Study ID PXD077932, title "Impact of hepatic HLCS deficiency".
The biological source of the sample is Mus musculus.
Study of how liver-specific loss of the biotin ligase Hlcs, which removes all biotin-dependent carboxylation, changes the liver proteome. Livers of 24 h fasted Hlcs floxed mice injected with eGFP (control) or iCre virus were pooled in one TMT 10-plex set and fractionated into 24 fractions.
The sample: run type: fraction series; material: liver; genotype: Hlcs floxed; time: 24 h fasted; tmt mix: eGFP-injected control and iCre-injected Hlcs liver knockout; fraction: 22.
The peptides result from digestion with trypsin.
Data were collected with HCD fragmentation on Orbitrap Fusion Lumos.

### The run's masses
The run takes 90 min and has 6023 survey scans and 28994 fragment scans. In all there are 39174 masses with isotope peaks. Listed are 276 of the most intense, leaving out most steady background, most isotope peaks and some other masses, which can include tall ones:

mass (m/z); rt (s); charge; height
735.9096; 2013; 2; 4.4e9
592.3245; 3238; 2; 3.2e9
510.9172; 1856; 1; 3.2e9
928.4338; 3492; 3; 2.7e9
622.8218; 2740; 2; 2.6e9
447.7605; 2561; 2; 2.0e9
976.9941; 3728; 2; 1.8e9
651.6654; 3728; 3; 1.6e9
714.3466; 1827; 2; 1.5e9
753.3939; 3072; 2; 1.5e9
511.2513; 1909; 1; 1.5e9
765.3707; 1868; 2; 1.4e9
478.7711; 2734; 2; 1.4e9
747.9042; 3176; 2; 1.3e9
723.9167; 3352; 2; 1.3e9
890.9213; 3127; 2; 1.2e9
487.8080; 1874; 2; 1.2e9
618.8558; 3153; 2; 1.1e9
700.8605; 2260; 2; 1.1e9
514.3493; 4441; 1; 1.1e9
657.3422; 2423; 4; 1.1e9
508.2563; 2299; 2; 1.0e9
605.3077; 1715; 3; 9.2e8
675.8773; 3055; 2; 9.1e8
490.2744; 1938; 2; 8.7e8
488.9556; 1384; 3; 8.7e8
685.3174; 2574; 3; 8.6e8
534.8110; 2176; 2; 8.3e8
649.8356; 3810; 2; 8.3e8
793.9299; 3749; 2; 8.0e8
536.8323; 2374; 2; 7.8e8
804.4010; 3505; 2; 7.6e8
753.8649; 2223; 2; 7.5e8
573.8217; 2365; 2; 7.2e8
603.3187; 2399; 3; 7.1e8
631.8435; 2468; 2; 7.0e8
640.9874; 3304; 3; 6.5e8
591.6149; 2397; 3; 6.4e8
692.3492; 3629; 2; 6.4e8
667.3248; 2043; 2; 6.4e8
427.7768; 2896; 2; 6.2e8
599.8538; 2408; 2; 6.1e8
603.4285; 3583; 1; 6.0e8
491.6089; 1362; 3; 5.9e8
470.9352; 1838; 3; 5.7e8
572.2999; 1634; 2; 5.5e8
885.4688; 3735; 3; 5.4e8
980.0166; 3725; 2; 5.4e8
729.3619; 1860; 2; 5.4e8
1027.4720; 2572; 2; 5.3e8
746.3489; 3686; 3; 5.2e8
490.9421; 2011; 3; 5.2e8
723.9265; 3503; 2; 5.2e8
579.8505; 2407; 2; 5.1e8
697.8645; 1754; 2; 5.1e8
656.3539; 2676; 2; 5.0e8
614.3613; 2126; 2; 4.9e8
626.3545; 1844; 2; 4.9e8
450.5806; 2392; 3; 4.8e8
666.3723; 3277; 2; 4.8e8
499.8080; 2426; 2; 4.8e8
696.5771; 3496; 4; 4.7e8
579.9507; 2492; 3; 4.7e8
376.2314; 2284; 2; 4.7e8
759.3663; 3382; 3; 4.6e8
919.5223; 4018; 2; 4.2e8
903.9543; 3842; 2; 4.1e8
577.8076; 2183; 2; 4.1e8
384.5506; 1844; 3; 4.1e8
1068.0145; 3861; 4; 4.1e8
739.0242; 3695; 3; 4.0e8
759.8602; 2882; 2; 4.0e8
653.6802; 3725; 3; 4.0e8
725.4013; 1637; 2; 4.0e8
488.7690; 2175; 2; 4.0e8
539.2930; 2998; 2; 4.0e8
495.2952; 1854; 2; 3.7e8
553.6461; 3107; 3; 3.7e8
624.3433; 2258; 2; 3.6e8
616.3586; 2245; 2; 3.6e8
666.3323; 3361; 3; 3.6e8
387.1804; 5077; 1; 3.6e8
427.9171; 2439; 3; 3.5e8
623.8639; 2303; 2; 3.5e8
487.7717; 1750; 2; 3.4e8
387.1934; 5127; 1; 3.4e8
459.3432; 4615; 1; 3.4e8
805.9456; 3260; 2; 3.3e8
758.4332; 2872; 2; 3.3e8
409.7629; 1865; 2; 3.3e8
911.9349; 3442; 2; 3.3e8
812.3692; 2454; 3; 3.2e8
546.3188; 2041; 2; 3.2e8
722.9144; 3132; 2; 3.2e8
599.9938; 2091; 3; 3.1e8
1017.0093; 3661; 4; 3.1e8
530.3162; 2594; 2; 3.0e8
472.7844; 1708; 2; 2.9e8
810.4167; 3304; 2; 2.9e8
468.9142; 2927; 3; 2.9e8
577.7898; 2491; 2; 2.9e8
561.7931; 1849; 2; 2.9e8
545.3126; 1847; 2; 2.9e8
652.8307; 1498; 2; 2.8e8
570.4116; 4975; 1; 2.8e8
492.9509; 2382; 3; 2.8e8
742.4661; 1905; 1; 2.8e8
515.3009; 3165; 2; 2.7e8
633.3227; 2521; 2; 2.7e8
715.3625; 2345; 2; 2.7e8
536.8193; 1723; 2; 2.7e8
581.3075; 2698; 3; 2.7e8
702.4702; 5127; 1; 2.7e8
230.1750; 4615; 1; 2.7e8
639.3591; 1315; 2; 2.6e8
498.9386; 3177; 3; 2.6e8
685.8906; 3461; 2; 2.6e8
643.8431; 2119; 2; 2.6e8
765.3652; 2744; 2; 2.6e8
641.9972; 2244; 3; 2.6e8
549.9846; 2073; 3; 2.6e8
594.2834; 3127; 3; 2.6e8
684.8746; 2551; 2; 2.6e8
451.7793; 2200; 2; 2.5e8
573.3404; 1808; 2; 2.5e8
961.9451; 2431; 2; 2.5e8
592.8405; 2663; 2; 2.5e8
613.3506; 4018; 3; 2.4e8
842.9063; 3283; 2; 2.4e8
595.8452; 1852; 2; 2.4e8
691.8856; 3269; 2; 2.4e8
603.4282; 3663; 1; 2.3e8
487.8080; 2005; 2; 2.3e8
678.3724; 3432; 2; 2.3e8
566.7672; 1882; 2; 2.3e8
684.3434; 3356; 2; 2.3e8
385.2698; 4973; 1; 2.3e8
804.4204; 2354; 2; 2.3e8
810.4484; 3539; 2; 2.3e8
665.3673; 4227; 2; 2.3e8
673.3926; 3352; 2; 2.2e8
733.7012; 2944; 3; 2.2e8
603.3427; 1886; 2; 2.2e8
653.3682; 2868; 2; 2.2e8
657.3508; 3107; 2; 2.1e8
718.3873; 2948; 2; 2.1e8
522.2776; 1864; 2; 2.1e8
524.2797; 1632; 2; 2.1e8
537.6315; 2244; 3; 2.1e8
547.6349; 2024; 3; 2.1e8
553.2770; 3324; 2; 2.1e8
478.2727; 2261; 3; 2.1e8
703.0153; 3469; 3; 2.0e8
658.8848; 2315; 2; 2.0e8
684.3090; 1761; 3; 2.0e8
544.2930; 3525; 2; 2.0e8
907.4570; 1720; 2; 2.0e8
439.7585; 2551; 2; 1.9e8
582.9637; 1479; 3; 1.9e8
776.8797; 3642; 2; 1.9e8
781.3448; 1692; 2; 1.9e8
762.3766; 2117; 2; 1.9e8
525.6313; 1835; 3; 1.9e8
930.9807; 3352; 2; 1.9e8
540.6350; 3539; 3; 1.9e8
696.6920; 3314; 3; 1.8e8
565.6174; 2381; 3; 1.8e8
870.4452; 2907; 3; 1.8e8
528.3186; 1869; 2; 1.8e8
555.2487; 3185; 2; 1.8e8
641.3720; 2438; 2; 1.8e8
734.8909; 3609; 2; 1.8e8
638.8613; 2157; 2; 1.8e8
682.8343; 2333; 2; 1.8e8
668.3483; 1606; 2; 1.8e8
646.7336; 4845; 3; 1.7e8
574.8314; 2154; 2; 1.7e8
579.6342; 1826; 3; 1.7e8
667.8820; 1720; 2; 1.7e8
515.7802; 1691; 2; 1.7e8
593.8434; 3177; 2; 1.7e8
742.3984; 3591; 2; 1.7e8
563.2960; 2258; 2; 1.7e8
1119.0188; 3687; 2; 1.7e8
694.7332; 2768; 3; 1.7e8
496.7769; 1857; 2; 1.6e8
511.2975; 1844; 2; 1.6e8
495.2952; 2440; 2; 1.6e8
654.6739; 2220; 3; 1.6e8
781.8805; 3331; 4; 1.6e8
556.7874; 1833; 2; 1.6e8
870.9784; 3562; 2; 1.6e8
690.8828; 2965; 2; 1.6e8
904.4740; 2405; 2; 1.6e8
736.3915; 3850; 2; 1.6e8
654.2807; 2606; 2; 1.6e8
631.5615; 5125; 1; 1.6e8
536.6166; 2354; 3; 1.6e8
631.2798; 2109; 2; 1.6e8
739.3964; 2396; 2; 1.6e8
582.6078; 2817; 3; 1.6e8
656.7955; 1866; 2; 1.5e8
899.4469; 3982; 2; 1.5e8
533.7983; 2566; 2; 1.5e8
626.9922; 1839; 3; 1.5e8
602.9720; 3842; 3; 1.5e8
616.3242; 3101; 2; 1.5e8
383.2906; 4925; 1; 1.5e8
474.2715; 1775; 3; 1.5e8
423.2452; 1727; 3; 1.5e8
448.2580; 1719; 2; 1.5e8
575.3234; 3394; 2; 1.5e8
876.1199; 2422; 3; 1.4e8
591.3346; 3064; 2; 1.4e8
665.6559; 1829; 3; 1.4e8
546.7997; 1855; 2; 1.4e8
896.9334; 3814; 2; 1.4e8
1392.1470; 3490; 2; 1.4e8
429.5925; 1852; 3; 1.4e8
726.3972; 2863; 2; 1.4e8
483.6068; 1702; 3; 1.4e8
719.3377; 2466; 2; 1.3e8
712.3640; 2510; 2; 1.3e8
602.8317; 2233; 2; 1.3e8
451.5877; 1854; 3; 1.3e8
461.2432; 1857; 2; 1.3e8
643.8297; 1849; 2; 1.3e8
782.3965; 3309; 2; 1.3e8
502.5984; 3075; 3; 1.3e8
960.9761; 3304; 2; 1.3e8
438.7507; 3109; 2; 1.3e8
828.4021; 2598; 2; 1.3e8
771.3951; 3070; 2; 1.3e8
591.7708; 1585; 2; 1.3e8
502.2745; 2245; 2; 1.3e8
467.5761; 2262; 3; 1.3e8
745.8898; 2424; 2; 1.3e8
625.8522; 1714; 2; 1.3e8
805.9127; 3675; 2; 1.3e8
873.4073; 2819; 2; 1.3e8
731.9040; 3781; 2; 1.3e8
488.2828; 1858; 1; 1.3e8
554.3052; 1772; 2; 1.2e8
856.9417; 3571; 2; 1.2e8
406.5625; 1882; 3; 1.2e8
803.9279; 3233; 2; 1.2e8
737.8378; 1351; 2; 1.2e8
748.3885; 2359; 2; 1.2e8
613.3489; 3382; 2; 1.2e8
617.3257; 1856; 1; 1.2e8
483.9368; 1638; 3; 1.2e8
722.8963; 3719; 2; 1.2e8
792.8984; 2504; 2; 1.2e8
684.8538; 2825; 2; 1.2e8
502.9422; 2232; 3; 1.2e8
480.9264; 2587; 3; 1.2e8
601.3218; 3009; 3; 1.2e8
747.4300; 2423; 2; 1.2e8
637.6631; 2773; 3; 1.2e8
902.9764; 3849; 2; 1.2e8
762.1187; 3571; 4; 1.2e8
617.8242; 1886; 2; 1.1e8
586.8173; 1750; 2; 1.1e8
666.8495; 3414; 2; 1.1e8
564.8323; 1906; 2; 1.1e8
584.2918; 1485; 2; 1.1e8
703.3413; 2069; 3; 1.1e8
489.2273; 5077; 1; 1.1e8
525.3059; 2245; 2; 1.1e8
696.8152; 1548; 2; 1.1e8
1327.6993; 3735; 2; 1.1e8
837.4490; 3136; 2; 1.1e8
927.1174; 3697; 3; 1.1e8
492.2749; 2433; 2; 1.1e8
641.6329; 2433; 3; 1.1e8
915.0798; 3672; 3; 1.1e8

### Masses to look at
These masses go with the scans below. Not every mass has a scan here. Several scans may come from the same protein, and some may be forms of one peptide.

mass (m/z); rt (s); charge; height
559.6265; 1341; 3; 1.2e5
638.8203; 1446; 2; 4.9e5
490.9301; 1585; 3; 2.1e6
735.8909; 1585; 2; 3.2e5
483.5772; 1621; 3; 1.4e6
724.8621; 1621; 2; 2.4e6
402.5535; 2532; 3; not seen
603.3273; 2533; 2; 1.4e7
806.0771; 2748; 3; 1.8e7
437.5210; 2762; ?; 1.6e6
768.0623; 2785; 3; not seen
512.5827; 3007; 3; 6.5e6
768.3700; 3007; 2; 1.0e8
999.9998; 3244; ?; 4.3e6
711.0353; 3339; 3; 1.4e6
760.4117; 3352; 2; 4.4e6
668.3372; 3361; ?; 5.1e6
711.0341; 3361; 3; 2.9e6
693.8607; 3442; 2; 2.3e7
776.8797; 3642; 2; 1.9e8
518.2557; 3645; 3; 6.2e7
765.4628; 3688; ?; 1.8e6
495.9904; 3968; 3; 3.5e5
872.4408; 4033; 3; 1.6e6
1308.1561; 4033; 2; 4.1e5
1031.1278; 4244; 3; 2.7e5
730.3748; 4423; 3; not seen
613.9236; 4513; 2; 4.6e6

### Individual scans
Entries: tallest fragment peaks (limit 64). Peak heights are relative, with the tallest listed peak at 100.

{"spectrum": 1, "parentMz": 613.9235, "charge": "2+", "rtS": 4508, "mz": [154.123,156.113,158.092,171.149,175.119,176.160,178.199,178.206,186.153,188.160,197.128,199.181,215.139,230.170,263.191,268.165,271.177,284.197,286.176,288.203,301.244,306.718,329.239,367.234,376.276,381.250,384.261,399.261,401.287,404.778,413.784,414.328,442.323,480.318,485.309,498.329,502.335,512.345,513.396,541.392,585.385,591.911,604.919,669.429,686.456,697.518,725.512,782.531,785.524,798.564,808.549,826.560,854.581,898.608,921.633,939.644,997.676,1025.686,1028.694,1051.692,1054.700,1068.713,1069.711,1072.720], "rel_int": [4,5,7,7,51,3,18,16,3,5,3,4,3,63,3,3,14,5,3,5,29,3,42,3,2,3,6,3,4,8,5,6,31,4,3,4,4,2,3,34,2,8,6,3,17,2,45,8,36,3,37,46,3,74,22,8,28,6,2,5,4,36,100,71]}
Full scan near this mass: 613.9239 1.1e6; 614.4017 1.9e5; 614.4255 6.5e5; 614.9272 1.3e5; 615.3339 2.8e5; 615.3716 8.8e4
Fragment ions: 175.119 y1; 288.203 y2; 401.287 y3; 502.335 y4; 686.456 y6; 785.524 y7; 898.608 y8; 329.239 b1; 442.323 b2; 541.392 b3; 725.512 b5; 826.560 b6; 939.644 b7; 158.092 y1-NH3; 271.177 y2-NH3; 384.261 y3-NH3; 485.309 y4-NH3; 669.429 y6-NH3; 808.549 b6-H2O; 921.633 b7-H2O; 301.244 a1; 414.328 a2; 513.396 a3; 697.518 a5; 798.564 a6; 604.919 prec-H2O^2; 197.128 int(LT-H2O); 215.139 int(LT); 268.165 int(ALT-H2O); 284.197 int(IVA); 286.176 int(ALT); 399.261 int(ALTL); 230.170 cleaved tag
Best match: (tmt)-VIVALTLLR
Match probability: 99%
Source protein: Cytochrome P450 4A10 (Cyp4a10, O88833)

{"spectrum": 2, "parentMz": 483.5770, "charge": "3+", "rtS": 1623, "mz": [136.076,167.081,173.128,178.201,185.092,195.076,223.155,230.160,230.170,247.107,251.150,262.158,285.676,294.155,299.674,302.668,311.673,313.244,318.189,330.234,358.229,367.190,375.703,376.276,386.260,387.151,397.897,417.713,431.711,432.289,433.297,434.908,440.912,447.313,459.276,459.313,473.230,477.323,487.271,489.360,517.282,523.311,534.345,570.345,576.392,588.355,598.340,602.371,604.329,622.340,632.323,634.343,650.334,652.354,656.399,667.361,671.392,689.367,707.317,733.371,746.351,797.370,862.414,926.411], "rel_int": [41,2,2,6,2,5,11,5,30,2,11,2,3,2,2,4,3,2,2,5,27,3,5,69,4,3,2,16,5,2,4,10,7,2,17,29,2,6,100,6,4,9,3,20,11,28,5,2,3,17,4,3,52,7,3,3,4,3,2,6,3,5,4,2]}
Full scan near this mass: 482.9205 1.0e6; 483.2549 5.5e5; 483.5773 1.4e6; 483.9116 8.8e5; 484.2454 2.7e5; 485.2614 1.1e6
Fragment ions: 376.276 y1; 523.311 y2; 262.158 y2^2; 652.354 y3; 358.229 b1; 487.271 b2; 650.334 b3; 797.370 b4; 926.411 b5; 459.313 y2-CH4SO; 230.160 y2-CH4SO^2; 588.355 y3-CH4SO; 634.343 y3-H2O; 632.323 b3-H2O; 733.371 b4-CH4SO; 862.414 b5-CH4SO; 330.234 a1; 459.276 a2; 622.340 a3; 136.076 immonium Y; 230.170 cleaved tag
Best match: (tmt)-QEYM(ox)EM(ox)K(tmt)
Match probability: 99%
Source protein: E3 ubiquitin/ISG15 ligase TRIM25 (Trim25, Q61510)

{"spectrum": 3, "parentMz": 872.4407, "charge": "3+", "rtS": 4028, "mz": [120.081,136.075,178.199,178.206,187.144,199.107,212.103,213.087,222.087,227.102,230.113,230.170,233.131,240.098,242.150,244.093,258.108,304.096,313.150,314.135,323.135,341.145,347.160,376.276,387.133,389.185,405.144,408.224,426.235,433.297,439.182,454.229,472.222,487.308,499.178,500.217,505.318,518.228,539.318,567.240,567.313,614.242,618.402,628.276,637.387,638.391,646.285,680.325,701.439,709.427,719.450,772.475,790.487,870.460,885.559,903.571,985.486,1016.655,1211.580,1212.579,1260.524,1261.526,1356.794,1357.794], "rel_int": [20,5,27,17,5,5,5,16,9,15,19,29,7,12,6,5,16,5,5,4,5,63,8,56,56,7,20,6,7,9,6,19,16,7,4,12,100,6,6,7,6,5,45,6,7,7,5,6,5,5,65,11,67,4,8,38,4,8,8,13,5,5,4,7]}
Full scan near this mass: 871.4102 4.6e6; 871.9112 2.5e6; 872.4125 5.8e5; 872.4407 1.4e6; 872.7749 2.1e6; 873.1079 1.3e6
Fragment ions: 376.276 y1; 505.318 y2; 618.402 y3; 719.450 y4; 790.487 y5; 903.571 y6; 1016.655 y7; 1356.794 y10; 258.108 b2; 405.144 b3; 518.228 b4; 646.285 b5; 487.308 y2-H2O; 701.439 y4-H2O; 772.475 y5-H2O; 885.559 y6-H2O; 240.098 b2-H2O; 341.145 b3-CH4SO; 387.133 b3-H2O; 454.229 b4-CH4SO; 500.217 b4-H2O; 628.276 b5-H2O; 230.113 a2; 199.107 int(PE-CO); 213.087 int(PD); 227.102 int(PE); 242.150 int(IQ); 244.093 int(QD); 314.135 int(SPE); 389.185 int(QM(ox)I); 439.182 int(PEPD); 567.240 int(PEPDQ); 567.313 int(PDQLL); 680.325 int(PEPDQL); 230.170 cleaved tag; 1357.794 y10 M+1
Best match: EQM(ox)IQGQDSPEPDQLLATLEK(tmt)
Match probability: 99%
Source protein: Serine/threonine-protein phosphatase 6 regulatory subunit 1 (Ppp6r1, Q7TSI3)

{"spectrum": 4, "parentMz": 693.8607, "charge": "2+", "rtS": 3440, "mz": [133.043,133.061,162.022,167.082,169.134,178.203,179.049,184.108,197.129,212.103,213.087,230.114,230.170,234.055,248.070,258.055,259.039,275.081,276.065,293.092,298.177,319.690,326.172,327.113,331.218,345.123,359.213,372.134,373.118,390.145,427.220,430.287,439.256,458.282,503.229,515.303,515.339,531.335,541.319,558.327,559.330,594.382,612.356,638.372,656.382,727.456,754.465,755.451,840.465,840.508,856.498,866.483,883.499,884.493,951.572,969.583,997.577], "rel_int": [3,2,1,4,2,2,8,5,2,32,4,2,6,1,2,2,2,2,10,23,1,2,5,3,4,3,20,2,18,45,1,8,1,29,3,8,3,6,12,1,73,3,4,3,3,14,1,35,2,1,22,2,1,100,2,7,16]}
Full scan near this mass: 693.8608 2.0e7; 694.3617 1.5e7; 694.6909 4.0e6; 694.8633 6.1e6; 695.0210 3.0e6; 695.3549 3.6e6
Fragment ions: 179.049 y1; 293.092 y2; 390.145 y3; 503.229 y4; 359.213 b1; 458.282 b2; 559.330 b3; 656.382 b4; 755.451 b5; 884.493 b6; 997.577 b7; 275.081 y2-H2O; 276.065 y2-NH3; 372.134 y3-H2O; 373.118 y3-NH3; 541.319 b3-H2O; 638.372 b4-H2O; 866.483 b6-H2O; 331.218 a1; 430.287 a2; 531.335 a3; 727.456 a5; 856.498 a6; 969.583 a7; 169.134 int(PV-CO); 184.108 int(PN-CO); 197.129 int(PV); 212.103 int(PN); 298.177 int(VTP); 326.172 int(PVE); 427.220 int(TPVE); 439.256 int(PVEL); 133.043 immonium C(cam); 230.170 cleaved tag
Best match: (tmt)-EVTPVELPNC(cam)
Match probability: 99%
Source protein: Serum paraoxonase/arylesterase 1 (Pon1, P52430)

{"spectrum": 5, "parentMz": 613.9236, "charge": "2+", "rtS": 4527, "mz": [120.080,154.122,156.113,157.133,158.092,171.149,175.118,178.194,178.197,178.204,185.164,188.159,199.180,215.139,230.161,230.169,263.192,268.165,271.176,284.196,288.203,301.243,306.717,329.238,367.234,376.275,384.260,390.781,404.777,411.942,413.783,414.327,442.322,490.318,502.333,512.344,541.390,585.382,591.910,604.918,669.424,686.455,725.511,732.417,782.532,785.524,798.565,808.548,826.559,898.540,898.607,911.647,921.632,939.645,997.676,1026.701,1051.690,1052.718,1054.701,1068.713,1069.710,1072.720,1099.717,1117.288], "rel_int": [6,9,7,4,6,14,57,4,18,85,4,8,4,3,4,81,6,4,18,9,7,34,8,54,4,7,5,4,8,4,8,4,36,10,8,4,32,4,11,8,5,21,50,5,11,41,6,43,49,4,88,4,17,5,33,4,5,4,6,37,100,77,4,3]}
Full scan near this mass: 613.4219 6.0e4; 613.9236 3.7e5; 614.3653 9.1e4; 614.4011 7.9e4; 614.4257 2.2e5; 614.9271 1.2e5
The same precursor as scan 1 and at about the same time. The peaks in common include that scan's b6, b7, y1, y2, y4, y6, y7 and y8.
Fragment ions: 175.118 y1; 288.203 y2; 502.333 y4; 686.455 y6; 785.524 y7; 898.607 y8; 329.238 b1; 442.322 b2; 541.390 b3; 725.511 b5; 826.559 b6; 939.645 b7; 1052.718 b8; 158.092 y1-NH3; 271.176 y2-NH3; 384.260 y3-NH3; 669.424 y6-NH3; 808.548 b6-H2O; 921.632 b7-H2O; 301.243 a1; 414.327 a2; 798.565 a6; 911.647 a7; 604.918 prec-H2O^2; 215.139 int(LT); 284.196 int(IVA); 230.169 cleaved tag
Best match: (tmt)-VIVALTLLR
Match probability: 99%
Source protein: Cytochrome P450 4A10 (Cyp4a10, O88833)

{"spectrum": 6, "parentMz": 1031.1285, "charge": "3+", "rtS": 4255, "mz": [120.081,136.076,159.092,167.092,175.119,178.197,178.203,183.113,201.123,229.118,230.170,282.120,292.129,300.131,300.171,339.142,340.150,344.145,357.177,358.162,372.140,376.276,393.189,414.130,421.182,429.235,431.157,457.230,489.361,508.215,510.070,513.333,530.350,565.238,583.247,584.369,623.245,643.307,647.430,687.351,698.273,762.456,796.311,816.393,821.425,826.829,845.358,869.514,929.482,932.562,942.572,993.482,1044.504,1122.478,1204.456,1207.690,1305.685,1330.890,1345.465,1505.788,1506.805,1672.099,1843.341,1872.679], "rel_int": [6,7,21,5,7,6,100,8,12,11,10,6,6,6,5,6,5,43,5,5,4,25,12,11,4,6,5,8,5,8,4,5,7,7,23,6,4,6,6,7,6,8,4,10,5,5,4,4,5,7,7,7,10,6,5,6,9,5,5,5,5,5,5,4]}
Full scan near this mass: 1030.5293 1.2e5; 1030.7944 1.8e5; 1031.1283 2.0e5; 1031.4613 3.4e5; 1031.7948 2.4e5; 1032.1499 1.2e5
Fragment ions: 300.131 y3; 583.247 y6; 292.129 y6^2; 698.273 y7; 1122.478 y11; 229.118 b2; 344.145 b3; 457.230 b4; 643.307 b5; 282.120 y3-H2O; 339.142 y4-H2O; 565.238 y6-H2O; 201.123 a2; 429.235 a4; 340.150 int(EDI-H2O); 357.177 int(LQD); 358.162 int(EDI); 421.182 int(PEGH); 431.157 int(WED); 508.215 int(PEGHS); 136.076 immonium Y; 159.092 immonium W
Best match: LDDLWEDIAYGLQDQGHSHLSDPEGHSG
Match probability: 90%
Source protein: Apolipoprotein A-V (Apoa5, Q8C7G5)

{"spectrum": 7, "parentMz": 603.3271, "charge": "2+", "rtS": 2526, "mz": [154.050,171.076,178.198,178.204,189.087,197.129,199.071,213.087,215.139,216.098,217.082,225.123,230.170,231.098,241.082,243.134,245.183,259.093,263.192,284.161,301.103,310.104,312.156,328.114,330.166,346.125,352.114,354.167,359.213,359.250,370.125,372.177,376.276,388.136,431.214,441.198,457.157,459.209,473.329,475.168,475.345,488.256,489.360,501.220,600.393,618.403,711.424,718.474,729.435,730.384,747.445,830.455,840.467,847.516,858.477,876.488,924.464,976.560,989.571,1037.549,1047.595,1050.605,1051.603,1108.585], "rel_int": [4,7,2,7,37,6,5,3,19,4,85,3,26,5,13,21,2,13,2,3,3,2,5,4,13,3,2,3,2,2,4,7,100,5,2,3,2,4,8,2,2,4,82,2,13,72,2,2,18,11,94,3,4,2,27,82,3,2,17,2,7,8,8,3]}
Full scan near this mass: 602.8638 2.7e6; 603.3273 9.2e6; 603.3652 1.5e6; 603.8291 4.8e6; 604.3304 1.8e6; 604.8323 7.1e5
Fragment ions: 376.276 y1; 489.360 y2; 618.403 y3; 747.445 y4; 876.488 y5; 989.571 y6; 217.082 b2; 330.166 b3; 459.209 b4; 359.250 y1-NH3; 600.393 y3-H2O; 729.435 y4-H2O; 858.477 y5-H2O; 199.071 b2-H2O; 312.156 b3-H2O; 441.198 b4-H2O; 189.087 a2; 431.214 a4; 215.139 int(EL-CO); 225.123 int(EL-H2O); 231.098 int(EE-CO); 241.082 int(EE-H2O); 243.134 int(EL); 259.093 int(EE); 354.167 int(ELE-H2O); 370.125 int(EEE-H2O); 372.177 int(ELE); 388.136 int(EEE); 501.220 int(ELEE); 230.170 cleaved tag
Best match: SELEEELK(tmt)
Match probability: 98%
Source protein: a variant or close relative of Tropomyosin 3, related sequence 7 (Tpm3-rs7, D3Z2H9)

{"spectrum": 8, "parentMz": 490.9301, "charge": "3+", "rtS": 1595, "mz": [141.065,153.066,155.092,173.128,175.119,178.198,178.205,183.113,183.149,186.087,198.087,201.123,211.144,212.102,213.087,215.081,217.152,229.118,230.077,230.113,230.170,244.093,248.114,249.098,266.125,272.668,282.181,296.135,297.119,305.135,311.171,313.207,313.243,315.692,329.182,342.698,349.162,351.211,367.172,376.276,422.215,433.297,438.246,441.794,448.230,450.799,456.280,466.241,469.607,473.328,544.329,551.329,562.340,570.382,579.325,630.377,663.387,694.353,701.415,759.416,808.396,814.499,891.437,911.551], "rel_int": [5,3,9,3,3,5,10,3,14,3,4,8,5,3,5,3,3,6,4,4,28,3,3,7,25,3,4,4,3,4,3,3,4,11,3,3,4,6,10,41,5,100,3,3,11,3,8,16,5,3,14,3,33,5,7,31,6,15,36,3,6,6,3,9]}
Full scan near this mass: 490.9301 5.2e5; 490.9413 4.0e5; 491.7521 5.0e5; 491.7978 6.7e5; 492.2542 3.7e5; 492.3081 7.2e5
Fragment ions: 376.276 y1; 433.297 y2; 217.152 y2^2; 562.340 y3; 663.387 y4; 266.125 b2; 367.172 b3; 466.241 b4; 579.325 b5; 694.353 b6; 808.396 b7; 544.329 y3-H2O; 272.668 y3-H2O^2; 759.416 y5-H2O; 248.114 b2-H2O; 249.098 b2-NH3; 349.162 b3-H2O; 448.230 b4-H2O; 891.437 b8-H2O; 438.246 a4; 551.329 a5; 173.128 int(TV-CO); 183.113 int(TV-H2O); 201.123 int(TV); 212.102 int(QT-H2O); 229.118 int(LD); 230.077 int(DN); 230.113 int(QT); 311.171 int(QTV-H2O); 329.182 int(QTV); 230.170 cleaved tag
Best match: HQTVLDNTEGK(tmt)
Match probability: 99%
Source protein: Serotransferrin (Tf, Q921I1)

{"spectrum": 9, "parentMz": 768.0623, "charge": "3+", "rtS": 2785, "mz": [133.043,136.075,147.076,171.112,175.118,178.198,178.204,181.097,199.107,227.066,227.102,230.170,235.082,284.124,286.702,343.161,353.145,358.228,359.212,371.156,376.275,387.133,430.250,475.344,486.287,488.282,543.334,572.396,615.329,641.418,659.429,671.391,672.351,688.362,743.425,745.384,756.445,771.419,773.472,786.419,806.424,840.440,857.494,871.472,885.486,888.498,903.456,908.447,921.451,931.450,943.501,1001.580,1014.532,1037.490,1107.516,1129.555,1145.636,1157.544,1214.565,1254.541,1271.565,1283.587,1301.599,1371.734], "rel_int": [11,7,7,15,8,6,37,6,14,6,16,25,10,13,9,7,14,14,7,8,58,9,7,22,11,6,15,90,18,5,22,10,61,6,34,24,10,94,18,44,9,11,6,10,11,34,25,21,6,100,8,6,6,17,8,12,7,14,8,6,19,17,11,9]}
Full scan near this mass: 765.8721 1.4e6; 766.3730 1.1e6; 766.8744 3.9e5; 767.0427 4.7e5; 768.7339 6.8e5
Fragment ions: 376.275 y1; 475.344 y2; 572.396 y3; 286.702 y3^2; 659.429 y4; 773.472 y5; 888.498 y6; 1001.580 y7; 1145.636 y9; 1371.734 y11; 358.228 b1; 486.287 b2; 615.329 b3; 672.351 b4; 771.419 b5; 931.450 b6; 1157.544 b8; 1214.565 b9; 1301.599 b10; 641.418 y4-H2O; 756.445 y5-NH3; 871.472 y6-NH3; 1283.587 b10-H2O; 743.425 a5; 903.456 a6; 1129.555 a8; 199.107 int(PE-CO); 227.102 int(PE); 284.124 int(PEG); 343.161 int(IDN); 371.156 int(PEGS); 387.133 int(C(cam)PE); 133.043 immonium C(cam); 230.170 cleaved tag
Best match: (tmt)-QQEGVC(cam)PEGSIDNSPVK(tmt)
Match probability: 99%
Source protein: Serotransferrin (Tf, Q921I1)

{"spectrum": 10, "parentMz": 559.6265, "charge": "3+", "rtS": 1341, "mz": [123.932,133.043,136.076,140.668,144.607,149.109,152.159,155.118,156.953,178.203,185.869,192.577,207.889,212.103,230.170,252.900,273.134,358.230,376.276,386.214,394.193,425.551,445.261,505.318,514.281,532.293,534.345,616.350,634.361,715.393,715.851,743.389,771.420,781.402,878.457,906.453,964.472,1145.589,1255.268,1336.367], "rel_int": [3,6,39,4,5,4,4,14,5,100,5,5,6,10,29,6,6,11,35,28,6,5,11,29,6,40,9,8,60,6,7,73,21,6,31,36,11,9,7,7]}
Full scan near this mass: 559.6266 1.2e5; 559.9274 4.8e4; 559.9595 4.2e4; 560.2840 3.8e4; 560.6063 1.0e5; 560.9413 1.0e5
Fragment ions: 376.276 y1; 505.318 y2; 634.361 y3; 771.420 y4; 386.214 y4^2; 1145.589 y7; 358.230 b1; 445.261 b2; 532.293 b3; 743.389 b5; 906.453 b6; 616.350 y3-H2O; 514.281 b3-H2O; 715.393 a5; 878.457 a6; 212.103 int(PN); 136.076 immonium Y; 230.170 cleaved tag
Best match: (tmt)-QSSPNYHEEK(tmt)
Match probability: 99%
Source protein: RNA polymerase II elongation factor ELL2 (Ell2, Q3UKU1)

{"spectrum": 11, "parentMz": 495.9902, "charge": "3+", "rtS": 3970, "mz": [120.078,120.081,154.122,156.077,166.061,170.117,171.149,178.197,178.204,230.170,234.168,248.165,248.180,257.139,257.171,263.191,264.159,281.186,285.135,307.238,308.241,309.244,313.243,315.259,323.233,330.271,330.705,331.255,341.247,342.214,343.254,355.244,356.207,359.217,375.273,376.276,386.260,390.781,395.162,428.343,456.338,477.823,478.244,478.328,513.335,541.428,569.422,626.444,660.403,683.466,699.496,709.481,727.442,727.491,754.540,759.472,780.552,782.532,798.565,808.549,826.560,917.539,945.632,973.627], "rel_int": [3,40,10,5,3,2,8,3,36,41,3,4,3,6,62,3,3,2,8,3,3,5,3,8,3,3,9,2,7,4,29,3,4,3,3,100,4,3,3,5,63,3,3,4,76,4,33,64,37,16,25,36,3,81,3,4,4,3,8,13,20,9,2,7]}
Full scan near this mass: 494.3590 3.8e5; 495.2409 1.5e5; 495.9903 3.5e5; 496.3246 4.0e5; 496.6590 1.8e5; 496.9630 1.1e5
Fragment ions: 376.276 y1; 513.335 y2; 257.171 y2^2; 660.403 y3; 330.705 y3^2; 759.472 y4; 917.539 y6; 343.254 b1; 456.338 b2; 569.422 b3; 626.444 b4; 727.491 b5; 826.560 b6; 973.627 b7; 709.481 b5-H2O; 808.549 b6-H2O; 315.259 a1; 428.343 a2; 541.428 a3; 699.496 a5; 798.565 a6; 945.632 a7; 257.139 int(FH-CO); 285.135 int(FH); 120.081 immonium F; 230.170 cleaved tag
Best match: (tmt)-LLIGTVFHK(tmt)
Match probability: 99%
Source protein: Serum paraoxonase/arylesterase 1 (Pon1, P52430)

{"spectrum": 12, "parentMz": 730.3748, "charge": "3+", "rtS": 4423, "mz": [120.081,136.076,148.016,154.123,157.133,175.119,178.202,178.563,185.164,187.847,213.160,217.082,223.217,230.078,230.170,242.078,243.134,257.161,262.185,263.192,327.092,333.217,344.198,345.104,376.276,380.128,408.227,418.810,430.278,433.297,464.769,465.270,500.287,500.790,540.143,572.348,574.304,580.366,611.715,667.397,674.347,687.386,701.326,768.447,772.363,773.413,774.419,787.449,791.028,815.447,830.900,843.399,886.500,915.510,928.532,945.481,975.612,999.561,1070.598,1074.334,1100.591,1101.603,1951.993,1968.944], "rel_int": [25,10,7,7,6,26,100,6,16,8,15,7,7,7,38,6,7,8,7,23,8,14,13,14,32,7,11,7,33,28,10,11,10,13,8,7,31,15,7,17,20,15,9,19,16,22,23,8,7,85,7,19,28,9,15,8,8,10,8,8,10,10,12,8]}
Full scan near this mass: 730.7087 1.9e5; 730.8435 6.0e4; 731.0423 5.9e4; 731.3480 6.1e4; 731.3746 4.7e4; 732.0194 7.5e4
Fragment ions: 175.119 y1; 787.449 y7; 430.278 b2; 687.386 b4; 815.447 b5; 230.170 cleaved tag
Best match: (tmt)-SLQEQADAAEERAGSLQR as its M+1 isotope
Match probability: 65%
Other candidates: none of these (confidence 35%)
Source protein: a variant or close relative of Tropomyosin 3, related sequence 7 (Tpm3-rs7, D3Z2H9), if the peptide is right

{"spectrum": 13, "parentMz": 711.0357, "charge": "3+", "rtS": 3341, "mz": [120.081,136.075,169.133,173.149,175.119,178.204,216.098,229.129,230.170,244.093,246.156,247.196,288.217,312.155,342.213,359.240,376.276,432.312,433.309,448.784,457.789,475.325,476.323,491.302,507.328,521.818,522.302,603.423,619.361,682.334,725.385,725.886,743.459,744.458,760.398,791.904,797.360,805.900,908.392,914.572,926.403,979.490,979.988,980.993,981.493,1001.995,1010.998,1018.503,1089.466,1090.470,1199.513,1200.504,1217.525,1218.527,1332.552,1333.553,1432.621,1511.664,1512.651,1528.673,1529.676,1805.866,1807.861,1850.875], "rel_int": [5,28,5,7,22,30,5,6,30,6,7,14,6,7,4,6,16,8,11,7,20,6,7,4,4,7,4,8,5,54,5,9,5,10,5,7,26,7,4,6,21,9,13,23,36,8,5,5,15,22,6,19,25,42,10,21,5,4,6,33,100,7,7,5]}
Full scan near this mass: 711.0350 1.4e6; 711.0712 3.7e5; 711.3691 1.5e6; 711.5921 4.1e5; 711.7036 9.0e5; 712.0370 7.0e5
Fragment ions: 175.119 y1; 246.156 y2; 359.240 y3; 522.302 y4; 682.334 y5; 797.360 y6; 926.403 y7; 1089.466 y8; 1217.525 y9; 1332.552 y10; 914.572 b4; 457.789 b4^2; 521.818 b5^2; 725.385 b8^2; 229.129 y2-NH3; 342.213 y3-NH3; 908.392 y7-H2O; 1199.513 y9-H2O; 1200.504 y9-NH3; 448.784 b4-H2O^2; 136.075 immonium Y; 230.170 cleaved tag
Best match: (tmt)-K(tmt)P(ox)VDQYEDC(cam)YLAR
Match probability: 75%
Other candidates: none of these (confidence 25%)
Source protein: Serotransferrin (Tf, Q921I1), if the peptide is right

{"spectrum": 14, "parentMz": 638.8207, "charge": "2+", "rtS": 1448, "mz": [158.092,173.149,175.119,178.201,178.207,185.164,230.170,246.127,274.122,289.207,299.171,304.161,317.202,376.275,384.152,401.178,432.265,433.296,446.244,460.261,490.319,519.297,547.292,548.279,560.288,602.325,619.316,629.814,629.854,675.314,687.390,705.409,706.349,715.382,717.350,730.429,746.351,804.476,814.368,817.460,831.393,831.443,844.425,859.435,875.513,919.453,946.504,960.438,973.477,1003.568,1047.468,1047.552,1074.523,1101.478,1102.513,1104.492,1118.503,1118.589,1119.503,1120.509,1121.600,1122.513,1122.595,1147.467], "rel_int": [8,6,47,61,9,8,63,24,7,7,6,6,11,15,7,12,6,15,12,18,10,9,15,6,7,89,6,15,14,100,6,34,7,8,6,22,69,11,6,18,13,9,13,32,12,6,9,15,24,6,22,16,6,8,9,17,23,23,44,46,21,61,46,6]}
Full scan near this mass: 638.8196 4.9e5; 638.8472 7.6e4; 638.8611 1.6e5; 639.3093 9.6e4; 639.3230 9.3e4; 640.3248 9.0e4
Fragment ions: 175.119 y1; 304.161 y2; 602.325 y5; 717.350 y6; 831.393 y7; 960.438 y8; 317.202 b1; 446.244 b2; 560.288 b3; 675.314 b4; 746.351 b5; 859.435 b6; 973.477 b7; 1102.513 b8; 158.092 y1-NH3; 401.178 y3-NH3; 814.368 y7-NH3; 289.207 a1; 831.443 a6; 1074.523 a8; 629.814 prec-H2O^2; 299.171 int(ALN); 230.170 cleaved tag
Best match: (tmt)-SENDALNER
Match probability: 99%
Source protein: Microtubule-associated tumor suppressor 1 homolog (Mtus1, Q5HZI1)
Apparently also in the isolation window: (tmt)-TESPAEGK(tmt) [z=2] - 376.275 y1; 433.296 y2; 460.261 b2; 547.292 b3; 715.382 b5; 730.429 y5; 817.460 y6; 844.425 b6; 946.504 y7

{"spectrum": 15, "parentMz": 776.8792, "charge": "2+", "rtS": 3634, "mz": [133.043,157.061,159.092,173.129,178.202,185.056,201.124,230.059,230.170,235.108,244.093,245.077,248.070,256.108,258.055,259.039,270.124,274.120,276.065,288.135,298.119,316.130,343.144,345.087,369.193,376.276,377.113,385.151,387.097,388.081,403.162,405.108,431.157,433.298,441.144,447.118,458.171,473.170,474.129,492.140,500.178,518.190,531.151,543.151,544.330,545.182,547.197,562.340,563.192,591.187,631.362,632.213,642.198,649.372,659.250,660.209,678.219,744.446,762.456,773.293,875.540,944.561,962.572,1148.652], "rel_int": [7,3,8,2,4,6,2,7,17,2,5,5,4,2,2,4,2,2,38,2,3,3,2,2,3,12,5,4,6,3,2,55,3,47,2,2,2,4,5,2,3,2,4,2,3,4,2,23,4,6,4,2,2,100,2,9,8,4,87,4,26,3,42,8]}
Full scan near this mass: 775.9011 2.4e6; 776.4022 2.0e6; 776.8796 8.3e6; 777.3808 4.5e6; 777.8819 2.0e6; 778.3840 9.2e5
Fragment ions: 376.276 y1; 433.298 y2; 562.340 y3; 649.372 y4; 762.456 y5; 875.540 y6; 962.572 y7; 1148.652 y8; 276.065 b2; 405.108 b3; 591.187 b4; 678.219 b5; 544.330 y3-H2O; 631.362 y4-H2O; 744.446 y5-H2O; 944.561 y7-H2O; 258.055 b2-H2O; 387.097 b3-H2O; 660.209 b5-H2O; 773.293 b6-H2O; 133.043 a1; 248.070 a2; 377.113 a3; 563.192 a4; 173.129 int(SI-CO); 201.124 int(SI); 245.077 int(DE); 256.108 int(WS-H2O); 274.120 int(WS); 288.135 int(EW-CO); 298.119 int(EW-H2O); 316.130 int(EW); 385.151 int(EWS-H2O); 403.162 int(EWS); 431.157 int(DEW); 518.190 int(DEWS); 159.092 immonium W; 230.170 cleaved tag
Best match: C(cam)DEWSIISEGK(tmt)
Match probability: 99%
Source protein: Serotransferrin (Tf, Q921I1)

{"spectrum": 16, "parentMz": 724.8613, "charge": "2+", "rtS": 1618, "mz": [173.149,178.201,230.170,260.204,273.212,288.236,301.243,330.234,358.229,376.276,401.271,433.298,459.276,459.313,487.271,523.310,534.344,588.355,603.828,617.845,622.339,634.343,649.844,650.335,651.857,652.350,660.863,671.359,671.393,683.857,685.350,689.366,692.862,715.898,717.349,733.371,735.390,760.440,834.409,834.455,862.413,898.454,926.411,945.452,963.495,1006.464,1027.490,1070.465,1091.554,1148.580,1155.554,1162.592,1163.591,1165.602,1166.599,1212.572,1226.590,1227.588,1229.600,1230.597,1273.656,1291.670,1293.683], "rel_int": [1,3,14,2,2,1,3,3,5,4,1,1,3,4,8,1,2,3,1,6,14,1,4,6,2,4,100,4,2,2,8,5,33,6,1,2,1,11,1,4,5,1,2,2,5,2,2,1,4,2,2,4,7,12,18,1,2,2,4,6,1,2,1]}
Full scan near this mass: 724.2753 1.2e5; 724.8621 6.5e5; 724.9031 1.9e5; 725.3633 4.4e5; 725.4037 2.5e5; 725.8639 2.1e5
Same neutral mass as scan 2, in a different charge state and at about the same time. Recurring here: scan 2's b1, b2, b3, b5, y1, y2 and y3.
Fragment ions: 376.276 y1; 523.310 y2; 652.350 y3; 358.229 b1; 487.271 b2; 650.335 b3; 926.411 b5; 459.313 y2-CH4SO; 588.355 y3-CH4SO; 634.343 y3-H2O; 735.390 y4-CH4SO; 898.454 y5-CH4SO; 1027.490 y6-CH4SO; 733.371 b4-CH4SO; 862.413 b5-CH4SO; 330.234 a1; 459.276 a2; 622.339 a3; 692.862 prec-CH4SO^2; 230.170 cleaved tag
Best match: (tmt)-QEYM(ox)EM(ox)K(tmt)
Match probability: 90%
Source protein: E3 ubiquitin/ISG15 ligase TRIM25 (Trim25, Q61510)

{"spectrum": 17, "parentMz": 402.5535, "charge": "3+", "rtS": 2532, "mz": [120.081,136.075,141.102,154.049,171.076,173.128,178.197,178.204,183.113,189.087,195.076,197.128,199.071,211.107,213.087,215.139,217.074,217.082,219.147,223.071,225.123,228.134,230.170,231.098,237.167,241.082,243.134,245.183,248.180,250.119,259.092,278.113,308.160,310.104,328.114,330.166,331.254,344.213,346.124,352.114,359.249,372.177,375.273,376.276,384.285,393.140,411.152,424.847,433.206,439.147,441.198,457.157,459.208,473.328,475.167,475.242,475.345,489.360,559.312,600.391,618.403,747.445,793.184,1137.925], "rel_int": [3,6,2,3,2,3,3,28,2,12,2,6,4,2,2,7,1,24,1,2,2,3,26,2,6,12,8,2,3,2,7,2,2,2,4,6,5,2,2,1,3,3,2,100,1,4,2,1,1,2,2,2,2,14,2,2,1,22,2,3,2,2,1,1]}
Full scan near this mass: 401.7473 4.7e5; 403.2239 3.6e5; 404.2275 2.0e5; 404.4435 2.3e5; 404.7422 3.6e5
The same neutral mass as scan 7, at another charge and at about the same time. Recurring here: that scan's b2, b3, b4, y1, y2, y3 and y4.
Fragment ions: 376.276 y1; 489.360 y2; 245.183 y2^2; 618.403 y3; 747.445 y4; 217.082 b2; 330.166 b3; 459.208 b4; 359.249 y1-NH3; 600.391 y3-H2O; 199.071 b2-H2O; 441.198 b4-H2O; 189.087 a2; 215.139 int(EL-CO); 225.123 int(EL-H2O); 231.098 int(EE-CO); 241.082 int(EE-H2O); 243.134 int(EL); 259.092 int(EE); 372.177 int(ELE); 230.170 cleaved tag
Best match: SELEEELK(tmt)
Match probability: 98%
Source protein: a variant or close relative of Tropomyosin 3, related sequence 7 (Tpm3-rs7, D3Z2H9)

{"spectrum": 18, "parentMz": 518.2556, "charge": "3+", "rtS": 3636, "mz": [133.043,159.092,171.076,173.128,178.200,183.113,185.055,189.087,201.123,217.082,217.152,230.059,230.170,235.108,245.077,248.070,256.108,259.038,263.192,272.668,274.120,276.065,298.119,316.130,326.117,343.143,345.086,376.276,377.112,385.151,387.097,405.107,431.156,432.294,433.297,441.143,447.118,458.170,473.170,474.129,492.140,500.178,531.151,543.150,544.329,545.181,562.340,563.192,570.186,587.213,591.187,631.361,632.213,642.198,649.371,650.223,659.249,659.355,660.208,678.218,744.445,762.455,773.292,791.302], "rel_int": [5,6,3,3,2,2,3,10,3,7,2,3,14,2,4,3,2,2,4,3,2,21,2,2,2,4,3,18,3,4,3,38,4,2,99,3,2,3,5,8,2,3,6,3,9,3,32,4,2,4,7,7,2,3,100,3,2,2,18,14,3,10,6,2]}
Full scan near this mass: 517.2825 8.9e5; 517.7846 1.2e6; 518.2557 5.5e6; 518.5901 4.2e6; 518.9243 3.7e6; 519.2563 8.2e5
The same neutral mass as scan 15, in a different charge state and at about the same time. Shared peaks include scan 15's b3, b4, b5, y1, y2, y3, y4 and y5.
Fragment ions: 376.276 y1; 433.297 y2; 217.152 y2^2; 562.340 y3; 649.371 y4; 762.455 y5; 276.065 b2; 405.107 b3; 591.187 b4; 678.218 b5; 791.302 b6; 544.329 y3-H2O; 272.668 y3-H2O^2; 631.361 y4-H2O; 744.445 y5-H2O; 387.097 b3-H2O; 660.208 b5-H2O; 773.292 b6-H2O; 133.043 a1; 248.070 a2; 377.112 a3; 563.192 a4; 650.223 a5; 173.128 int(SI-CO); 183.113 int(SI-H2O); 189.087 int(SE-CO); 201.123 int(SI); 217.082 int(SE); 245.077 int(DE); 256.108 int(WS-H2O); 274.120 int(WS); 298.119 int(EW-H2O); 316.130 int(EW); 431.156 int(DEW); 159.092 immonium W; 230.170 cleaved tag
Best match: C(cam)DEWSIISEGK(tmt)
Match probability: 99%
Source protein: Serotransferrin (Tf, Q921I1)

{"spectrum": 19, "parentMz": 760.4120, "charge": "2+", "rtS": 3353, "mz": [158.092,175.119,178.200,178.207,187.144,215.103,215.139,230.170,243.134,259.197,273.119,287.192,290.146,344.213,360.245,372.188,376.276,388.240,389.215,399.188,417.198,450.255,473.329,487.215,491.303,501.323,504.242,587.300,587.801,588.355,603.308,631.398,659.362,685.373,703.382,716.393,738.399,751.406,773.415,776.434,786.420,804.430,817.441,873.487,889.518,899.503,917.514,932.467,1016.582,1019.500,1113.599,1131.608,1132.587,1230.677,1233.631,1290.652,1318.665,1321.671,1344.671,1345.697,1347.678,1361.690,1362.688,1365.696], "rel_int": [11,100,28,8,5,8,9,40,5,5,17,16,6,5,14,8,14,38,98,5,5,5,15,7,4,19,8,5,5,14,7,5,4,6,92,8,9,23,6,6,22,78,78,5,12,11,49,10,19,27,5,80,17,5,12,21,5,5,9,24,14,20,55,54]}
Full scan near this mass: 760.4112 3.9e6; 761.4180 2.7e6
Fragment ions: 175.119 y1; 290.146 y2; 389.215 y3; 504.242 y4; 603.308 y5; 716.393 y6; 817.441 y7; 932.467 y8; 1019.500 y9; 1132.587 y10; 1233.631 y11; 287.192 b1; 388.240 b2; 501.323 b3; 588.355 b4; 703.382 b5; 804.430 b6; 917.514 b7; 1016.582 b8; 1131.608 b9; 1230.677 b10; 1345.697 b11; 158.092 y1-NH3; 273.119 y2-NH3; 372.188 y3-NH3; 487.215 y4-NH3; 685.373 b5-H2O; 786.420 b6-H2O; 899.503 b7-H2O; 1113.599 b9-H2O; 259.197 a1; 360.245 a2; 473.329 a3; 776.434 a6; 889.518 a7; 751.406 prec-H2O^2; 187.144 int(TI-CO); 215.103 int(VD); 215.139 int(TI); 417.198 int(TISD); 230.170 cleaved tag
Best match: (tmt)-GTISDTIVDVDR
Match probability: 99%
Source protein: Dehydrogenase/reductase SDR family member 7B (Dhrs7b, Q99J47)

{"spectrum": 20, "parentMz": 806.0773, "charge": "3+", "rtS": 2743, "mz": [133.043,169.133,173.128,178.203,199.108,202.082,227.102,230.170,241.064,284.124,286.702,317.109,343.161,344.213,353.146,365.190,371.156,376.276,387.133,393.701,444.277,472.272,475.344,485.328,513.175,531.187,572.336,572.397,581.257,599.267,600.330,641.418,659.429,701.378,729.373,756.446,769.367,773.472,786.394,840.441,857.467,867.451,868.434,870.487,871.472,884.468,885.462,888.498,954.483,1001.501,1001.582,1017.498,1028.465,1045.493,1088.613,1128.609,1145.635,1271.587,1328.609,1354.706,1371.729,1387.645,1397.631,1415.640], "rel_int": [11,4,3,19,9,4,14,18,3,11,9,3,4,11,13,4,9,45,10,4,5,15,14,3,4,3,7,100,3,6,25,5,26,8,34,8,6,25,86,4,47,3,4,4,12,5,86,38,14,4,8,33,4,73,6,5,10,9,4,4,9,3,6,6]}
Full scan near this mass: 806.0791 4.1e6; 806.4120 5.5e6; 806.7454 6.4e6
Against scan 9, the neutral mass is about 114.05 Da heavier. Shared peaks include that scan's y3, y3^2, y4, y5, y6, y7, y9 and y11. Moved by the same mass: scan 9's b1 to 472.272 (b2 here), b2 to 600.330 (b3 here), b3 to 729.373 (b4 here), b4 to 786.394 (b5 here), b5 to 885.462 (b6 here).
Fragment ions: 376.276 y1; 475.344 y2; 572.397 y3; 286.702 y3^2; 659.429 y4; 773.472 y5; 888.498 y6; 1001.582 y7; 1088.613 y8; 1145.635 y9; 1371.729 y11; 344.213 b1; 472.272 b2; 600.330 b3; 729.373 b4; 786.394 b5; 885.462 b6; 1045.493 b7; 1271.587 b9; 1328.609 b10; 1415.640 b11; 641.418 y4-H2O; 756.446 y5-NH3; 870.487 y6-H2O; 871.472 y6-NH3; 1128.609 y9-NH3; 1354.706 y11-NH3; 769.367 b5-NH3; 867.451 b6-H2O; 868.434 b6-NH3; 1028.465 b7-NH3; 1397.631 b11-H2O; 444.277 a2; 572.336 a3; 701.378 a4; 857.467 a6; 1017.498 a7; 1387.645 a11; 199.108 int(PE-CO); 202.082 int(NS); 227.102 int(PE); 284.124 int(PEG); 317.109 int(DNS); 343.161 int(IDN); 371.156 int(PEGS); 387.133 int(C(cam)PE); 599.267 int(PEGSID); 133.043 immonium C(cam); 230.170 cleaved tag
Best match: (tmt)-NQQEGVC(cam)PEGSIDNSPVK(tmt)
Match probability: 99%
Source protein: Serotransferrin (Tf, Q921I1)

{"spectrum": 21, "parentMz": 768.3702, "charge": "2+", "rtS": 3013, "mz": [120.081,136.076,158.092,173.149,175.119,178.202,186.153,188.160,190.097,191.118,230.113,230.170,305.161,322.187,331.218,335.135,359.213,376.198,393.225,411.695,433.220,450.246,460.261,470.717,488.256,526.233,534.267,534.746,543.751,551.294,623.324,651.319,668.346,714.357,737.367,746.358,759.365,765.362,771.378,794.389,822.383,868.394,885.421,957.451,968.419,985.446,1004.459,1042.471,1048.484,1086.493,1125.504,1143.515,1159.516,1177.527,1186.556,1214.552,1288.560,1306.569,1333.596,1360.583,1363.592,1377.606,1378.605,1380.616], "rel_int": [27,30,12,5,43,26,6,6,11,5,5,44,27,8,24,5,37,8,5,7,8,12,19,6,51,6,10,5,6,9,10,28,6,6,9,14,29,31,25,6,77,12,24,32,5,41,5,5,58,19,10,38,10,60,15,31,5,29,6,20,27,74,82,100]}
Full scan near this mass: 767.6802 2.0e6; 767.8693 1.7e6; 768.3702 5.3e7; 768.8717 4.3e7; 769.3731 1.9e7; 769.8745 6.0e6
Fragment ions: 175.119 y1; 322.187 y2; 393.225 y3; 450.246 y4; 551.294 y5; 714.357 y6; 771.378 y7; 885.421 y8; 1048.484 y9; 1177.527 y10; 359.213 b1; 488.256 b2; 651.319 b3; 765.362 b4; 822.383 b5; 985.446 b6; 1086.493 b7; 1143.515 b8; 1214.552 b9; 158.092 y1-NH3; 305.161 y2-NH3; 376.198 y3-NH3; 433.220 y4-NH3; 534.267 y5-NH3; 868.394 y8-NH3; 1159.516 y10-H2O; 968.419 b6-NH3; 1125.504 b8-H2O; 331.218 a1; 460.261 a2; 623.324 a3; 737.367 a4; 794.389 a5; 957.451 a6; 1186.556 a9; 759.365 prec-H2O^2; 230.113 int(TGA); 335.135 int(YNG); 120.081 immonium F; 136.076 immonium Y; 230.170 cleaved tag
Best match: (tmt)-EEYNGYTGAFR
Match probability: 99%
Source protein: Serotransferrin (Tf, Q921I1)

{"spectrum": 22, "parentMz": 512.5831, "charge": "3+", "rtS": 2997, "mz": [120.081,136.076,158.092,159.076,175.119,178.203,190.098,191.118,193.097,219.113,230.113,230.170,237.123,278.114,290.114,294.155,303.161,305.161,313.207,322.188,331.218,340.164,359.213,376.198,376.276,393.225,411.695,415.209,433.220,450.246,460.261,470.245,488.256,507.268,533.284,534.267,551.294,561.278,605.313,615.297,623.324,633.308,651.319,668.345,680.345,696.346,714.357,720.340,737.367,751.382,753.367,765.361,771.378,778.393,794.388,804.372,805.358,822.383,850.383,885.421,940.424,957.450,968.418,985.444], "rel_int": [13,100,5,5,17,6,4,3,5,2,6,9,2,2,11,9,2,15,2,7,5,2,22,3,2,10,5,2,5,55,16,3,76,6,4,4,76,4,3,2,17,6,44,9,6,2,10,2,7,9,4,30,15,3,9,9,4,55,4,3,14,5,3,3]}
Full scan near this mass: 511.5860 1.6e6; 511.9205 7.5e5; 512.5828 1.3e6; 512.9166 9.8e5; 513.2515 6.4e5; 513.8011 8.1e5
The same neutral mass as scan 21, in a different charge state and at about the same time. Shared peaks include that scan's y1, y2, y3, y4, y5, y6, y7 and y8.
Fragment ions: 175.119 y1; 322.188 y2; 393.225 y3; 450.246 y4; 551.294 y5; 714.357 y6; 771.378 y7; 885.421 y8; 359.213 b1; 488.256 b2; 651.319 b3; 765.361 b4; 822.383 b5; 985.444 b6; 158.092 y1-NH3; 305.161 y2-NH3; 376.198 y3-NH3; 433.220 y4-NH3; 533.284 y5-H2O; 534.267 y5-NH3; 696.346 y6-H2O; 753.367 y7-H2O; 470.245 b2-H2O; 633.308 b3-H2O; 804.372 b5-H2O; 805.358 b5-NH3; 968.418 b6-NH3; 331.218 a1; 460.261 a2; 623.324 a3; 737.367 a4; 794.388 a5; 957.450 a6; 159.076 int(TG); 191.118 int(AF-CO); 219.113 int(AF); 230.113 int(TGA); 278.114 int(YN); 120.081 immonium F; 136.076 immonium Y; 230.170 cleaved tag
Best match: (tmt)-EEYNGYTGAFR
Match probability: 99%
Source protein: Serotransferrin (Tf, Q921I1)

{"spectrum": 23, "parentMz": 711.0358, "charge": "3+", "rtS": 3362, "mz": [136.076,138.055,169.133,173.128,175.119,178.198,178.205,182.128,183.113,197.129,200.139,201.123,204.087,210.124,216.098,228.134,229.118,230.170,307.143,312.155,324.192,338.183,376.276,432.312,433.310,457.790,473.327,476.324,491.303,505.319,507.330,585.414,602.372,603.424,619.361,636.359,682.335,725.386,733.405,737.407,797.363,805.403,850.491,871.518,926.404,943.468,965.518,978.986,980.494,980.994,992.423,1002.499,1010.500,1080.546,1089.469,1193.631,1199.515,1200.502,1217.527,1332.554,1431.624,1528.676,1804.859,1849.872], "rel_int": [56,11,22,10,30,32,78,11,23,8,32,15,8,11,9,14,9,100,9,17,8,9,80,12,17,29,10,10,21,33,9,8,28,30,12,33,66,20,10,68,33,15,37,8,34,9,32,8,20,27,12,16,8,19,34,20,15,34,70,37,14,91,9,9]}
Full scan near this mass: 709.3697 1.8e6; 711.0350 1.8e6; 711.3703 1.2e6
Fragment ions: 175.119 y1; 682.335 y5; 797.363 y6; 926.404 y7; 1089.469 y8; 1217.527 y9; 1332.554 y10; 1431.624 y11; 457.790 b4^2; 725.386 b8^2; 805.403 b9^2; 943.468 b11^2; 978.986 b12^2; 1199.515 y9-H2O; 1200.502 y9-NH3; 136.076 immonium Y; 230.170 cleaved tag
Best match: (tmt)-K(tmt)P(ox)VDQYEDC(cam)YLAR
Match probability: 90%
Source protein: Serotransferrin (Tf, Q921I1)

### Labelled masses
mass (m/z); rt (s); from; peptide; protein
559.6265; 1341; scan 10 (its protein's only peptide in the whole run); (tmt)-QSSPNYHEEK(tmt); Ell2 (rests on one peptide)
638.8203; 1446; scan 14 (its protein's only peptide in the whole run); (tmt)-SENDALNER; Mtus1 (rests on one peptide)
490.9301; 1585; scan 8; HQTVLDNTEGK(tmt); Tf
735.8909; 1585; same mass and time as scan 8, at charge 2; HQTVLDNTEGK(tmt); Tf
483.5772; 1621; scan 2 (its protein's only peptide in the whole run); (tmt)-QEYM(ox)EM(ox)K(tmt); Trim25 (rests on one peptide)
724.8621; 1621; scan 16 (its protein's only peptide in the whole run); (tmt)-QEYM(ox)EM(ox)K(tmt); Trim25 (rests on one peptide)
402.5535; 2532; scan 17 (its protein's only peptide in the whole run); SELEEELK(tmt); a variant or close relative of Tpm3-rs7 (rests on one peptide)
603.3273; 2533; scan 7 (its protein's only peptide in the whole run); SELEEELK(tmt); a variant or close relative of Tpm3-rs7 (rests on one peptide)
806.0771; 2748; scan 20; (tmt)-NQQEGVC(cam)PEGSIDNSPVK(tmt); Tf
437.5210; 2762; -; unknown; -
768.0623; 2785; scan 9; (tmt)-QQEGVC(cam)PEGSIDNSPVK(tmt); Tf
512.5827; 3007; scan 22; (tmt)-EEYNGYTGAFR; Tf
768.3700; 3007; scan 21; (tmt)-EEYNGYTGAFR; Tf
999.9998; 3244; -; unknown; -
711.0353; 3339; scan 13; (tmt)-K(tmt)P(ox)VDQYEDC(cam)YLAR (uncertain); Tf, if the peptide is right
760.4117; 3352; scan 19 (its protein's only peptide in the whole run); (tmt)-GTISDTIVDVDR; Dhrs7b (rests on one peptide)
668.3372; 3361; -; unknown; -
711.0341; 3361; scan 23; (tmt)-K(tmt)P(ox)VDQYEDC(cam)YLAR; Tf
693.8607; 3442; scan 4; (tmt)-EVTPVELPNC(cam); Pon1
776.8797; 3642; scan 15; C(cam)DEWSIISEGK(tmt); Tf
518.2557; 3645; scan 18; C(cam)DEWSIISEGK(tmt); Tf
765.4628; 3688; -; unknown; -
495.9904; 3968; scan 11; (tmt)-LLIGTVFHK(tmt); Pon1
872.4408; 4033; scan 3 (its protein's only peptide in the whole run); EQM(ox)IQGQDSPEPDQLLATLEK(tmt); Ppp6r1 (rests on one peptide)
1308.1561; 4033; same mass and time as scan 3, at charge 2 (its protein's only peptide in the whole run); EQM(ox)IQGQDSPEPDQLLATLEK(tmt); Ppp6r1 (rests on one peptide)
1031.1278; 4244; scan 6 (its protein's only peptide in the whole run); LDDLWEDIAYGLQDQGHSHLSDPEGHSG; Apoa5 (rests on one peptide)
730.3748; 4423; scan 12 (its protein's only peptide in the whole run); (tmt)-SLQEQADAAEERAGSLQR as its M+1 isotope (uncertain); a variant or close relative of Tpm3-rs7, if the peptide is right (rests on one peptide)
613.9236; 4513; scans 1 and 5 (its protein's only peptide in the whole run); (tmt)-VIVALTLLR; Cyp4a10 (rests on one peptide)

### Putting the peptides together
- Scans 4 and 11: 2 peptides of Serum paraoxonase/arylesterase 1 (Pon1, P52430). These scans cover residues 33-42 and 341-349 of its 355 residues.
- Scans 8, 9, 15, 18, 20, 21, 22 and 23: 6 peptides of Serotransferrin (Tf, Q921I1). These scans cover residues 252-264, 344-361, 373-383, 532-542 and 555-565 of its 697 residues. Scan 13 may belong here too.